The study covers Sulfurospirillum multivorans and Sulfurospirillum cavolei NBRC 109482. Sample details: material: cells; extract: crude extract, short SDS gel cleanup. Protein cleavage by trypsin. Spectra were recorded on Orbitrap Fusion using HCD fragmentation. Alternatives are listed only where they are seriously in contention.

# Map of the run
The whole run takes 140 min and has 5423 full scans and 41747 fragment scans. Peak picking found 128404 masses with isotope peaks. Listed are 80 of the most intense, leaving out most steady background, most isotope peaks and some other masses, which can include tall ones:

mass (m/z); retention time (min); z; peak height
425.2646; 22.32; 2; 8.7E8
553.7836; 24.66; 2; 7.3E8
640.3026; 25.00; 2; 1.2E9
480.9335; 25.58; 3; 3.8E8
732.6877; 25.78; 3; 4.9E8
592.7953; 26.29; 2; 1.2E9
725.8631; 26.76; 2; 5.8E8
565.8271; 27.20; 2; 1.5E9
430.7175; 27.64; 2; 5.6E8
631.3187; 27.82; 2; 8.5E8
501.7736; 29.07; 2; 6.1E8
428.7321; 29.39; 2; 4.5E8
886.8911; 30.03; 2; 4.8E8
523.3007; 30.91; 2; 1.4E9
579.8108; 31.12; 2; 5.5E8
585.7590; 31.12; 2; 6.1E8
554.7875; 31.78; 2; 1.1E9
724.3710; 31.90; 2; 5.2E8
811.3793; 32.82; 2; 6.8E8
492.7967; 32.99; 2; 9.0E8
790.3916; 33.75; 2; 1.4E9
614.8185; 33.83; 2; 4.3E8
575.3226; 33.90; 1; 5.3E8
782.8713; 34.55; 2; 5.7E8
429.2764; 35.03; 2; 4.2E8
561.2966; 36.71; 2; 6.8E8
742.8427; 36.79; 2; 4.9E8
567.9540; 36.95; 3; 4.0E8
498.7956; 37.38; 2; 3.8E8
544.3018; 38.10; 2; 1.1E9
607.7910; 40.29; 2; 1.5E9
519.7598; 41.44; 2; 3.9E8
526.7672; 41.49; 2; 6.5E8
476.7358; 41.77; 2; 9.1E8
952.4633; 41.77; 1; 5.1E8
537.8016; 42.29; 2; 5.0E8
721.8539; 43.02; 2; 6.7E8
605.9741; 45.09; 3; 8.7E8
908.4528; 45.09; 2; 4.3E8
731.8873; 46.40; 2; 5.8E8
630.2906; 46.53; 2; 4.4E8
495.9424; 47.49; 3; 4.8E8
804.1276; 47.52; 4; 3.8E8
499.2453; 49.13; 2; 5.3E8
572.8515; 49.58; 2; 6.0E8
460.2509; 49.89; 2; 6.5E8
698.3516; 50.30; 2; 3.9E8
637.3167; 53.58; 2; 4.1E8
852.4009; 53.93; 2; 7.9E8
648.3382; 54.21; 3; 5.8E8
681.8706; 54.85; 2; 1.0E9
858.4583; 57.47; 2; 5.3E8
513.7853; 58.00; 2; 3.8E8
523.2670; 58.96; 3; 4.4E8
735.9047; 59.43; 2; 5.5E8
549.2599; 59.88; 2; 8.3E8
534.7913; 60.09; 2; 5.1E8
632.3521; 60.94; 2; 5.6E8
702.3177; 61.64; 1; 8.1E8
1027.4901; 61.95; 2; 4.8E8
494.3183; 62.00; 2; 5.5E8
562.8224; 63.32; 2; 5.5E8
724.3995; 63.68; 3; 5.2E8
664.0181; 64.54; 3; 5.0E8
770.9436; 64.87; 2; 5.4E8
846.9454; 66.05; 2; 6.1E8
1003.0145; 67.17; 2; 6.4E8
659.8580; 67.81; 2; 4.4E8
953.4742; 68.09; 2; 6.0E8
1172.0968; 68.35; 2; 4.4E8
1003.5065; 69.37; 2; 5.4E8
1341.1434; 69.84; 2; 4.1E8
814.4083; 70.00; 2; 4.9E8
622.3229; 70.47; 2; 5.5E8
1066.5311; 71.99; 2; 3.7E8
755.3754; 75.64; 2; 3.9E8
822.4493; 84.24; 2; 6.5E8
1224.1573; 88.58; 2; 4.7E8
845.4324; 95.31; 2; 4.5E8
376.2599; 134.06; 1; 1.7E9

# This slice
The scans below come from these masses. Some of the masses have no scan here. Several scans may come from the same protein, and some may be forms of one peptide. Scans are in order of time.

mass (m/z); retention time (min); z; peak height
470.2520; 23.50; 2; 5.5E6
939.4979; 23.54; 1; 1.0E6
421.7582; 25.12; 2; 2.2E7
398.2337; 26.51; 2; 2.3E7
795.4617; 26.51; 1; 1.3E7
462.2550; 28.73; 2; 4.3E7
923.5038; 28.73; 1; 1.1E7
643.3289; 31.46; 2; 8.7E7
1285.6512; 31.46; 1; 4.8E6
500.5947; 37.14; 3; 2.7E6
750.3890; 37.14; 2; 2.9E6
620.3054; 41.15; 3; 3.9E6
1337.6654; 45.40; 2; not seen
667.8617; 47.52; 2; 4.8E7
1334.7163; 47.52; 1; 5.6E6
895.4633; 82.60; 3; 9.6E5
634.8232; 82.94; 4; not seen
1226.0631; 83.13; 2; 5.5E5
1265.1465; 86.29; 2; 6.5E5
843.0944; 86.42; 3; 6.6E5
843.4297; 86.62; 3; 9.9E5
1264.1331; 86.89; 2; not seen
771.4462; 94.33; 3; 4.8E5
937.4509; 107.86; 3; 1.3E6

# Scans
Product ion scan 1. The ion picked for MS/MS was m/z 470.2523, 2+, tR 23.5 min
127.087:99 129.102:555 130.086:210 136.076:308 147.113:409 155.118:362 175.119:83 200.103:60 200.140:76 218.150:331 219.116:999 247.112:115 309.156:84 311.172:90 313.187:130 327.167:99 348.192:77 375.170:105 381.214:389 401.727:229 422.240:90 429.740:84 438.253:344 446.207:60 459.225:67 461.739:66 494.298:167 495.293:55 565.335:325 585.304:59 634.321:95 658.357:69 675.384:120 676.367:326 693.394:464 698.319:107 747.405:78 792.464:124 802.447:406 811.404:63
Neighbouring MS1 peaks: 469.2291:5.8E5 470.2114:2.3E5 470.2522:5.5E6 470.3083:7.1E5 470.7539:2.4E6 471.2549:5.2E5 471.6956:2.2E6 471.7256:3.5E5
Assignment: M(ox)VQALYAK
Certainty: 99%
Peak assignments: 129.102 [y1-H2O]; 130.086 [y1-NH3]; 136.076 [Imm-Y]; 147.113 [y1]; 200.103 [internal QA]; 200.140 [y2-H2O]; 218.150 [y2]; 219.116 [a2]; 247.112 [b2]; 311.172 [b3-CH4SO]; 313.187 [internal QAL]; 348.192 [internal ALY]; 375.170 [b3]; 381.214 [y3]; 438.253 [parent-CH4SO++]; 446.207 [b4]; 461.739 [parent-NH3++]; 494.298 [y4]; 495.293 [b5-CH4SO]; 565.335 [y5]; 658.357 [b6-CH4SO]; 676.367 [y6-NH3]; 693.394 [y6]; 792.464 [y7]

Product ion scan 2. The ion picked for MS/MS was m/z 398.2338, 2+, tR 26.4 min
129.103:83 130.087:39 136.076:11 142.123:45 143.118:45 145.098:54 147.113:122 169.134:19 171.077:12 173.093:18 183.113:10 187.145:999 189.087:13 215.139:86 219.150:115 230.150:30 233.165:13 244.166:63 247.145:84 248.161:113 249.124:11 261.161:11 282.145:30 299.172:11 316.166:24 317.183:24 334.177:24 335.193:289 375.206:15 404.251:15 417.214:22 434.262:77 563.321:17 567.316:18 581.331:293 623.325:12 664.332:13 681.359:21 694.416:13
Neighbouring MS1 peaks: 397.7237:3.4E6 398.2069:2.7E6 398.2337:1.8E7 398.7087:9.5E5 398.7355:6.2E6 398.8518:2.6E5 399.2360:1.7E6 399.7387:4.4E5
Assignment: TIFVSTK
Certainty: 99%
Peak assignments: 129.103 [y1-H2O]; 130.087 [y1-NH3]; 147.113 [y1]; 171.077 [internal ST-H2O]; 187.145 [a2]; 189.087 [internal ST]; 215.139 [b2]; 219.150 [internal FV-CO]; 230.150 [y2-H2O]; 233.165 [internal IF-CO]; 247.145 [internal FV]; 248.161 [y2]; 261.161 [internal IF]; 316.166 [internal FVS-H2O]; 317.183 [y3-H2O]; 334.177 [internal FVS]; 335.193 [y3]; 434.262 [y4]; 563.321 [y5-H2O]; 581.331 [y5]; 694.416 [y6]

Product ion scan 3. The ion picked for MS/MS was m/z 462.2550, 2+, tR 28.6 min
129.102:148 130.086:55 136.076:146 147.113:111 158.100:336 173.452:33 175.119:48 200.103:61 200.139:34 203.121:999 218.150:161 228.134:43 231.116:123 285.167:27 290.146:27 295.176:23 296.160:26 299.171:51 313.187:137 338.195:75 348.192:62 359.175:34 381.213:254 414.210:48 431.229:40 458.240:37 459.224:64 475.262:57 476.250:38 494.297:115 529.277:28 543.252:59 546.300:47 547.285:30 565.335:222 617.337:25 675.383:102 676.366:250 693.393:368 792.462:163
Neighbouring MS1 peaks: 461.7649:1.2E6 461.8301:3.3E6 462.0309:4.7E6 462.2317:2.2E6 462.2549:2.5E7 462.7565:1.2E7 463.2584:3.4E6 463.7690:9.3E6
Relative to scan 1, this peptide measures about 15.99 Da lighter. Shared peaks include that scan's y1, y2, y3, y4, y5, y6 and y7. Moved by the same mass: that scan's b2 to 231.116, b3 to 359.175.
Assignment: MVQALYAK
Certainty: 99%
Peak assignments: 129.102 [y1-H2O]; 130.086 [y1-NH3]; 136.076 [Imm-Y]; 147.113 [y1]; 200.103 [internal QA]; 200.139 [y2-H2O]; 203.121 [a2]; 218.150 [y2]; 228.134 [internal VQ]; 231.116 [b2]; 299.171 [internal VQA]; 313.187 [internal QAL]; 348.192 [internal ALY]; 359.175 [b3]; 381.213 [y3]; 476.250 [internal QALY]; 494.297 [y4]; 565.335 [y5]; 676.366 [y6-NH3]; 693.393 [y6]; 792.462 [y7]

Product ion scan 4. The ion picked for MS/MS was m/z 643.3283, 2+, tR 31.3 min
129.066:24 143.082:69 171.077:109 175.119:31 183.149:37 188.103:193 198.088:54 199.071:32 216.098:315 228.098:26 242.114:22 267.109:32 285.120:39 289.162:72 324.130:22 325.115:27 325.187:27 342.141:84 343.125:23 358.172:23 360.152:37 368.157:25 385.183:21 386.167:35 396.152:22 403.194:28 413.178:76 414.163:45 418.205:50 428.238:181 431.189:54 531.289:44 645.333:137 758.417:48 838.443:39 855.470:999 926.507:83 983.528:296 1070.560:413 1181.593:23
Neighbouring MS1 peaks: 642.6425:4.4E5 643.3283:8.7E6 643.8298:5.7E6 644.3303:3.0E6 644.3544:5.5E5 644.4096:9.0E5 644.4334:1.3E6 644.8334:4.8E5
Assignment: NTSGAPINLENR
Certainty: 99%
Peak assignments: 129.066 [internal GA]; 175.119 [y1]; 188.103 [a2]; 198.088 [b2-H2O]; 199.071 [b2-NH3]; 216.098 [b2]; 285.120 [b3-H2O]; 289.162 [y2]; 325.187 [internal PIN]; 342.141 [b4-H2O]; 343.125 [b4-NH3]; 360.152 [b4]; 403.194 [a5]; 413.178 [b5-H2O]; 414.163 [b5-NH3]; 418.205 [y3]; 428.238 [y7++]; 431.189 [b5]; 531.289 [y4]; 645.333 [y5]; 758.417 [y6]; 838.443 [y7-NH3]; 855.470 [y7]; 926.507 [y8]; 983.528 [y9]; 1070.560 [y10]

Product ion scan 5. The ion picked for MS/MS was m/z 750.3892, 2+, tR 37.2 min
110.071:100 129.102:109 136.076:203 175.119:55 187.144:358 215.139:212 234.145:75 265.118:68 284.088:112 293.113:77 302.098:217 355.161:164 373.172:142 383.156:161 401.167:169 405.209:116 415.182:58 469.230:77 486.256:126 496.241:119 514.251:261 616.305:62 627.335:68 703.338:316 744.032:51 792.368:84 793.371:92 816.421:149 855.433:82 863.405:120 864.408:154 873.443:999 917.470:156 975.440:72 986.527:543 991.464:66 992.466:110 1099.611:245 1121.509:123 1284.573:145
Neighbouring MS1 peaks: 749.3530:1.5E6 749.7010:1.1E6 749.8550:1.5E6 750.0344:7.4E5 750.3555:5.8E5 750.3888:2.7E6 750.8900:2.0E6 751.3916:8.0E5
Assignment: EGDVLIGISTSGHSK
Certainty: 99%
Peak assignments: 110.071 [Imm-H]; 129.102 [y1-H2O]; 234.145 [y2]; 284.088 [b3-H2O]; 302.098 [b3]; 373.172 [a4]; 383.156 [b4-H2O]; 401.167 [b4]; 486.256 [a5]; 496.241 [b5-H2O]; 514.251 [b5]; 616.305 [y6]; 627.335 [b6]; 703.338 [y7]; 816.421 [y8]; 855.433 [y9-H2O]; 873.443 [y9]; 986.527 [y10]; 1099.611 [y11]

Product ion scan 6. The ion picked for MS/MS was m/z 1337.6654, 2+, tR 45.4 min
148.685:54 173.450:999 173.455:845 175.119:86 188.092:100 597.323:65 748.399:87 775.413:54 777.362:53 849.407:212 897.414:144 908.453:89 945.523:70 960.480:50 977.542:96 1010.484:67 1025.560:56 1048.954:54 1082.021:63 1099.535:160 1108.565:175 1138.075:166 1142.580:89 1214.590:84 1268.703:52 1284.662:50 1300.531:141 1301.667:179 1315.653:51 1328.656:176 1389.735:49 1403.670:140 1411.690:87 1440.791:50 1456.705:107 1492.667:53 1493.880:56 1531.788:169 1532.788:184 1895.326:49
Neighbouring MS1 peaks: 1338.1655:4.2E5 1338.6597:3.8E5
Assignment: unidentified

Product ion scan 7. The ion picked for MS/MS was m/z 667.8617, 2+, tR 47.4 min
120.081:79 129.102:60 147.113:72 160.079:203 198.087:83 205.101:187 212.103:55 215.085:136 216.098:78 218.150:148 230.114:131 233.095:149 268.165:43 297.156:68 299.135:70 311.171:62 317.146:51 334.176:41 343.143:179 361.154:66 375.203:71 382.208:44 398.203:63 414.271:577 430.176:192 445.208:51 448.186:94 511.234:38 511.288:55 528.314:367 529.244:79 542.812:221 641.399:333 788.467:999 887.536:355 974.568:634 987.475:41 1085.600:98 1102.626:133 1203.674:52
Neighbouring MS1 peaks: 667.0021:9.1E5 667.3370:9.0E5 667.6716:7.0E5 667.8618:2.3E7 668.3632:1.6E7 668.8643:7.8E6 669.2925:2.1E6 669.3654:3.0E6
Assignment: MTQSVFINPVAK
Certainty: 99%
Peak assignments: 120.081 [Imm-F]; 129.102 [y1-H2O]; 147.113 [y1]; 198.087 [internal QS-H2O]; 205.101 [a2]; 212.103 [internal NP]; 215.085 [b2-H2O]; 216.098 [internal QS]; 218.150 [y2]; 230.114 [internal TQ]; 233.095 [b2]; 268.165 [internal PVA]; 299.135 [internal TQS-H2O]; 311.171 [internal NPV]; 317.146 [internal TQS]; 334.176 [internal SVF]; 343.143 [b3-H2O]; 361.154 [b3]; 375.203 [internal FIN]; 382.208 [internal NPVA]; 414.271 [y4]; 430.176 [b4-H2O]; 448.186 [b4]; 511.288 [y5-NH3]; 528.314 [y5]; 529.244 [b5-H2O]; 542.812 [y10-H2O++]; 641.399 [y6]; 788.467 [y7]; 887.536 [y8]; 974.568 [y9]; 1085.600 [y10-NH3]; 1102.626 [y10]; 1203.674 [y11]

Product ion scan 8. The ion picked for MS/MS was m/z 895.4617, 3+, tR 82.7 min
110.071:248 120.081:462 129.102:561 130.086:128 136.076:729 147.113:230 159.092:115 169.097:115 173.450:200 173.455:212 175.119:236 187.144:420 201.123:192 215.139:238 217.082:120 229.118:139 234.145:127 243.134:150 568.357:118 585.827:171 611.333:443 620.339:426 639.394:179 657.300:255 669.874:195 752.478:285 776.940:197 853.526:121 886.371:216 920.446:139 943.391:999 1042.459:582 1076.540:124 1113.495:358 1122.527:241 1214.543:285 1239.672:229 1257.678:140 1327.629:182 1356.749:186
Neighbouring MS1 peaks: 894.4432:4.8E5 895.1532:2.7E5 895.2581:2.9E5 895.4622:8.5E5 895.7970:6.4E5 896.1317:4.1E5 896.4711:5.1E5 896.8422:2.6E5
Assignment: RGLAGIALTTDTSVLTAVGNDYGFDR picked at isotope +1
Certainty: 99%
Peak assignments: 120.081 [Imm-F]; 136.076 [Imm-Y]; 175.119 [y1]; 187.144 [internal LT-CO]; 215.139 [internal LT]; 217.082 [internal TD]; 568.357 [b6]; 585.827 [b12++]; 620.339 [b13-H2O++]; 639.394 [b7]; 657.300 [y5]; 669.874 [b14-H2O++]; 752.478 [b8]; 776.940 [b16-H2O++]; 853.526 [b9]; 886.371 [y7]; 943.391 [y8]; 1042.459 [y9]; 1113.495 [y10]; 1214.543 [y11]; 1239.672 [b13-H2O]; 1257.678 [b13]; 1327.629 [y12]; 1356.749 [b14]

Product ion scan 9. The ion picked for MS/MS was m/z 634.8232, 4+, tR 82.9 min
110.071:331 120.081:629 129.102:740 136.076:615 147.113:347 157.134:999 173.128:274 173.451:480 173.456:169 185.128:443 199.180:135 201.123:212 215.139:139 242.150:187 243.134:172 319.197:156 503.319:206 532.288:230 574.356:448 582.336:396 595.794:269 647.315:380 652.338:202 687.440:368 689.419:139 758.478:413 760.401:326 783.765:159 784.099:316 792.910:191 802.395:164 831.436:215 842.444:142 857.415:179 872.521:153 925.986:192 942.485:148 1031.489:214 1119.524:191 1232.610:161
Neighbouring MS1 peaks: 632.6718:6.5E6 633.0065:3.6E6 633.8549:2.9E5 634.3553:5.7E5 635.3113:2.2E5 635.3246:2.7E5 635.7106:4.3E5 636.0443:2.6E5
Assignment: IQEMHIMIGHIIC(cam)QAIDTHFK picked at isotope +1
Certainty: 90%
Peak assignments: 110.071 [Imm-H]; 120.081 [Imm-F]; 129.102 [y1-H2O]; 147.113 [y1]; 242.150 [b2]; 532.288 [y4]; 595.794 [b10++]; 647.315 [y5]; 652.338 [b11++]; 760.401 [y6]; 831.436 [y7]; 1119.524 [y9]; 1232.610 [y10]

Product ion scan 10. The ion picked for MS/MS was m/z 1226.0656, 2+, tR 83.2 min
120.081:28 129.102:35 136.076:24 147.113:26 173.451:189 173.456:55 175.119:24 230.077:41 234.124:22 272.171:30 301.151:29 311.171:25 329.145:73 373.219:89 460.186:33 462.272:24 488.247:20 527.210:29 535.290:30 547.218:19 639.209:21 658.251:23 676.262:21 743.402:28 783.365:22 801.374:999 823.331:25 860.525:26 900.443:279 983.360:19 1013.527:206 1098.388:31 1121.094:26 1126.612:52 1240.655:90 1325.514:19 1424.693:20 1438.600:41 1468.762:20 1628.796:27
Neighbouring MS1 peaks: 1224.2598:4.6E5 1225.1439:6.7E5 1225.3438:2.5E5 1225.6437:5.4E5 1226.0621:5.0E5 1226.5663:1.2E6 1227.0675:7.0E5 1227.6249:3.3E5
Assignment: DGGVMSEFC(cam)DINIIVPSEDTPR
Certainty: 99%
Peak assignments: 120.081 [Imm-F]; 175.119 [y1]; 230.077 [b3]; 272.171 [y2]; 301.151 [a4]; 329.145 [b4]; 373.219 [y3]; 460.186 [b5]; 488.247 [y4]; 547.218 [b6]; 658.251 [b7-H2O]; 676.262 [b7]; 783.365 [y7-H2O]; 801.374 [y7]; 823.331 [b8]; 900.443 [y8]; 983.360 [b9]; 1013.527 [y9]; 1098.388 [b10]; 1126.612 [y10]; 1240.655 [y11]; 1325.514 [b12]; 1438.600 [b13]; 1468.762 [y13]; 1628.796 [y14]

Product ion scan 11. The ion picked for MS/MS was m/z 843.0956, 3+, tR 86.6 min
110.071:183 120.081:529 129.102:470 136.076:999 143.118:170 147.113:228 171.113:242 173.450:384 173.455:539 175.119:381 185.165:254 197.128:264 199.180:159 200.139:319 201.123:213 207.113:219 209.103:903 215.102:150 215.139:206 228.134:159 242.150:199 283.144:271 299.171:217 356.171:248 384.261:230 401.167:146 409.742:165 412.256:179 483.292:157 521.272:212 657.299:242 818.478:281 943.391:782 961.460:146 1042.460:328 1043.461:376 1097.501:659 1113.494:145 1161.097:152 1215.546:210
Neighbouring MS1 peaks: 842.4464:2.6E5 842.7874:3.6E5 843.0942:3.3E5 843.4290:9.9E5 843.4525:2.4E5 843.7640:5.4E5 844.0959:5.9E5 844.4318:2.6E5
Assignment: GLAGIALTTDTSVLTAVGNDYGFDR
Certainty: 90%
Peak assignments: 120.081 [Imm-F]; 136.076 [Imm-Y]; 143.118 [a2]; 171.113 [b2]; 175.119 [y1]; 228.134 [internal AVG]; 242.150 [b3]; 299.171 [b4]; 384.261 [a5]; 412.256 [b5]; 483.292 [b6]; 657.299 [y5]; 943.391 [y8]; 1042.460 [y9]; 1043.461 [y9 M+1]; 1113.494 [y10]

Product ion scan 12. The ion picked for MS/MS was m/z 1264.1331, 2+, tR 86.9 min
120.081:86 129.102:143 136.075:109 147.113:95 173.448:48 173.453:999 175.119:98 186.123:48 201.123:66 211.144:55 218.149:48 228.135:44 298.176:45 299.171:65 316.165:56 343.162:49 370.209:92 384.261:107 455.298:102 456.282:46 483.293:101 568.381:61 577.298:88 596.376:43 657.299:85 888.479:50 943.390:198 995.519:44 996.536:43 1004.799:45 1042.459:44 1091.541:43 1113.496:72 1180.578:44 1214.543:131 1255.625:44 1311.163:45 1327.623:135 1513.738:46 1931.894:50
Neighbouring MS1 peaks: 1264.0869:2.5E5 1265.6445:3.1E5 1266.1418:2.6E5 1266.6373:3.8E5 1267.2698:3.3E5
The same neutral mass as scan 11, at another charge and at about the same time. Shared peaks include scan 11's b4, b6, y1, y5, y8, y9 and y10.
Assignment: GLAGIALTTDTSVLTAVGNDYGFDR
Certainty: 90%
Peak assignments: 120.081 [Imm-F]; 136.075 [Imm-Y]; 175.119 [y1]; 228.135 [internal AVG]; 299.171 [b4]; 455.298 [a6]; 483.293 [b6]; 568.381 [a7]; 596.376 [b7]; 657.299 [y5]; 943.390 [y8]; 996.536 [b11-H2O]; 1042.459 [y9]; 1113.496 [y10]; 1214.543 [y11]; 1255.625 [parent-NH3++]; 1327.623 [y12]; 1513.738 [y14]; 1931.894 [y18]

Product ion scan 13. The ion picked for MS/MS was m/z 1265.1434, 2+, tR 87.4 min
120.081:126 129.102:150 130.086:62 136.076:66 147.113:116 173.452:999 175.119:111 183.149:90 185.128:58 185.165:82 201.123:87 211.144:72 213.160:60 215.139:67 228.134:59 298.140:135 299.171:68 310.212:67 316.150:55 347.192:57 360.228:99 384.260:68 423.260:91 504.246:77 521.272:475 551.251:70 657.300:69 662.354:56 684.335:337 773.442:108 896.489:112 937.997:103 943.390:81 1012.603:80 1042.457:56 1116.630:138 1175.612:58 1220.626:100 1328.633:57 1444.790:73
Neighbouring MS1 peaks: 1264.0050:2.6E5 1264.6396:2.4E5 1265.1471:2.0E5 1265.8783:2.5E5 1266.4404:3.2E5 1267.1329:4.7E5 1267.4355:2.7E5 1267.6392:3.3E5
Assignment: GLAGIALTTDTSVLTAVGNDYGFDR picked at isotope +2
Certainty: 60%
Peak assignments: 120.081 [Imm-F]; 136.076 [Imm-Y]; 175.119 [y1]; 299.171 [b4]; 657.300 [y5]; 943.390 [y8]; 1042.457 [y9]

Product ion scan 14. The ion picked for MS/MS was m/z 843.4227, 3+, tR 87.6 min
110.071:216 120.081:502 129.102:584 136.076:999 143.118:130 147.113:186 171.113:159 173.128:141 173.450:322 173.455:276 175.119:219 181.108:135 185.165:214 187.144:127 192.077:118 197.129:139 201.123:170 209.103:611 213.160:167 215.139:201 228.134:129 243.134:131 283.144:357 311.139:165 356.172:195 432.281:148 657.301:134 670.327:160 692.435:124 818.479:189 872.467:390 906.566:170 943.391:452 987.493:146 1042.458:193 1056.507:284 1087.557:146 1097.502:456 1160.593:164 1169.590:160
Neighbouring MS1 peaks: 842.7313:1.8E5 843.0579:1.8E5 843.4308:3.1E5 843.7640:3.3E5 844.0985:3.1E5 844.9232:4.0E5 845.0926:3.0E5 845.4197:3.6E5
Assignment: AHFAEYKLEETDGMTLFIALTK
Certainty: 85%
Peak assignments: 110.071 [Imm-H]; 120.081 [Imm-F]; 129.102 [y1-H2O]; 136.076 [Imm-Y]; 147.113 [y1]; 181.108 [a2]; 209.103 [b2]; 356.172 [b3]; 432.281 [y4]; 692.435 [y6]; 906.566 [y8]; 1160.593 [y20++]

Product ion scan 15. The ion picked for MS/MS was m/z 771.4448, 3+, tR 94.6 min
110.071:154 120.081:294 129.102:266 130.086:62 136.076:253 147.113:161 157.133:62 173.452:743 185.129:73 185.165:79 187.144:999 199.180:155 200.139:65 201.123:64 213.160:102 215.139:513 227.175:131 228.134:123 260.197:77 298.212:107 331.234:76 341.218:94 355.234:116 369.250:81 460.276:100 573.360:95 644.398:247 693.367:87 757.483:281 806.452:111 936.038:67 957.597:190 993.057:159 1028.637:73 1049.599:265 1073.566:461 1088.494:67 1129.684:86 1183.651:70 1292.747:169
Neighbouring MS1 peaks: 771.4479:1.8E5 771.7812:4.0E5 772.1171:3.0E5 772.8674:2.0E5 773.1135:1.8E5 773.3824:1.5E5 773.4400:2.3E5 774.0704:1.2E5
Assignment: TLLNLQSHIYTASIIAIEALK
Certainty: 99%
Peak assignments: 110.071 [Imm-H]; 129.102 [y1-H2O]; 130.086 [y1-NH3]; 136.076 [Imm-Y]; 147.113 [y1]; 157.133 [internal IA-CO]; 185.129 [internal IA]; 187.144 [a2]; 199.180 [internal LL-CO]; 200.139 [internal LN-CO]; 201.123 [internal SI]; 215.139 [b2]; 227.175 [internal LL]; 228.134 [internal LN]; 260.197 [y2]; 298.212 [internal IIA]; 331.234 [y3]; 341.218 [internal LLN]; 460.276 [y4]; 573.360 [y5]; 644.398 [y6]; 757.483 [y7]; 806.452 [y15-H2O++]; 936.038 [y17++]; 957.597 [y9]; 993.057 [y18++]; 1028.637 [y10]; 1049.599 [y19++]; 1129.684 [y11]; 1183.651 [b10]; 1292.747 [y12]

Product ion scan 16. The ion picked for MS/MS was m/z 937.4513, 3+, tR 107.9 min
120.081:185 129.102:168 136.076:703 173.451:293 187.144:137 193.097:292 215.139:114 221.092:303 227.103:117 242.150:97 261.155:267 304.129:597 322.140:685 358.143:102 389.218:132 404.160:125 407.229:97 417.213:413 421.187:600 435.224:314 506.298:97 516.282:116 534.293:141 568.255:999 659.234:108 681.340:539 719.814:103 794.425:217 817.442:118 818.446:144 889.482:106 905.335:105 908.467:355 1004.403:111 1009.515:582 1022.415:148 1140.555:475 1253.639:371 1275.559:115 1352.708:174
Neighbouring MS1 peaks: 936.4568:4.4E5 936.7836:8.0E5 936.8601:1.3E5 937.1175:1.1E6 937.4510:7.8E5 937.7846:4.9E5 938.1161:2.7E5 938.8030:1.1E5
Assignment: GYTIVDDPEMATYVLMTNILFC(cam)NK picked at isotope +2
Certainty: 99%
Peak assignments: 120.081 [Imm-F]; 129.102 [y1-H2O]; 136.076 [Imm-Y]; 187.144 [internal TI-CO]; 193.097 [a2]; 215.139 [internal TI]; 221.092 [b2]; 227.103 [internal PE]; 261.155 [y2]; 304.129 [b3-H2O]; 322.140 [b3]; 358.143 [internal PEM]; 404.160 [y3-NH3]; 407.229 [a4]; 417.213 [b4-H2O]; 421.187 [y3]; 435.224 [b4]; 506.298 [a5]; 516.282 [b5-H2O]; 534.293 [b5]; 568.255 [y4]; 681.340 [y5]; 794.425 [y6]; 908.467 [y7]; 1009.515 [y8]; 1140.555 [y9]; 1253.639 [y10]; 1275.559 [b12-H2O]; 1352.708 [y11]

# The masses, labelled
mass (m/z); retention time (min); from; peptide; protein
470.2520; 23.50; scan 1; M(ox)VQALYAK; TraT complement resistance protein (A0AA86ALC8)
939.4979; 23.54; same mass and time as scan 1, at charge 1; M(ox)VQALYAK; TraT complement resistance protein (A0AA86ALC8)
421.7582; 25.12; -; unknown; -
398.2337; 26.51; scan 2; TIFVSTK; TraT complement resistance protein (A0AA86ALC8)
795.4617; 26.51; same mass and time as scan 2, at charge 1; TIFVSTK; TraT complement resistance protein (A0AA86ALC8)
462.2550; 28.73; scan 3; MVQALYAK; TraT complement resistance protein (A0AA86ALC8)
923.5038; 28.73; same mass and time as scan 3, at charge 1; MVQALYAK; TraT complement resistance protein (A0AA86ALC8)
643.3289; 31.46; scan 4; NTSGAPINLENR; TraT complement resistance protein (A0AA86ALC8)
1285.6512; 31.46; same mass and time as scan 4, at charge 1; NTSGAPINLENR; TraT complement resistance protein (A0AA86ALC8)
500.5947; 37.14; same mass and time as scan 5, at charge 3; EGDVLIGISTSGHSK; gmhA
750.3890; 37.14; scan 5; EGDVLIGISTSGHSK; gmhA
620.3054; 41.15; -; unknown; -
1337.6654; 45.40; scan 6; unknown; -
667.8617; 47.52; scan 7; MTQSVFINPVAK; TraT complement resistance protein (A0AA86ALC8)
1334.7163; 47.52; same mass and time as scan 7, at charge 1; MTQSVFINPVAK; TraT complement resistance protein (A0AA86ALC8)
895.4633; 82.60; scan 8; RGLAGIALTTDTSVLTAVGNDYGFDR picked at isotope +1; gmhA
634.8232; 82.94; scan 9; IQEMHIMIGHIIC(cam)QAIDTHFK picked at isotope +1; gmhA
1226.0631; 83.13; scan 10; DGGVMSEFC(cam)DINIIVPSEDTPR; gmhA
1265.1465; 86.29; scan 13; GLAGIALTTDTSVLTAVGNDYGFDR picked at isotope +2 (uncertain); gmhA, if the peptide is right
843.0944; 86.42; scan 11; GLAGIALTTDTSVLTAVGNDYGFDR; gmhA
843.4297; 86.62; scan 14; AHFAEYKLEETDGMTLFIALTK; frdB
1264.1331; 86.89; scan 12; GLAGIALTTDTSVLTAVGNDYGFDR; gmhA
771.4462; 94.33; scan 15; TLLNLQSHIYTASIIAIEALK; gmhA
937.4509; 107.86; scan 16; GYTIVDDPEMATYVLMTNILFC(cam)NK picked at isotope +2; TraT complement resistance protein (A0AA86ALC8)

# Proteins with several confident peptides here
- Scans 1, 2, 3, 4, 7 and 16: 5 peptides of TraT complement resistance protein (SMUL_0356, A0AA86ALC8). These scans cover residues 32-43 and 47-97 of its 256 residues.
- Scans 5, 8, 9, 10, 11, 12 and 15: 6 peptides of Phosphoheptose isomerase (gmhA, A0AA86APY8). These scans cover residues 19-39, 72-97, 109-123 and 146-188 of its 191 residues. Scan 13 may belong here too.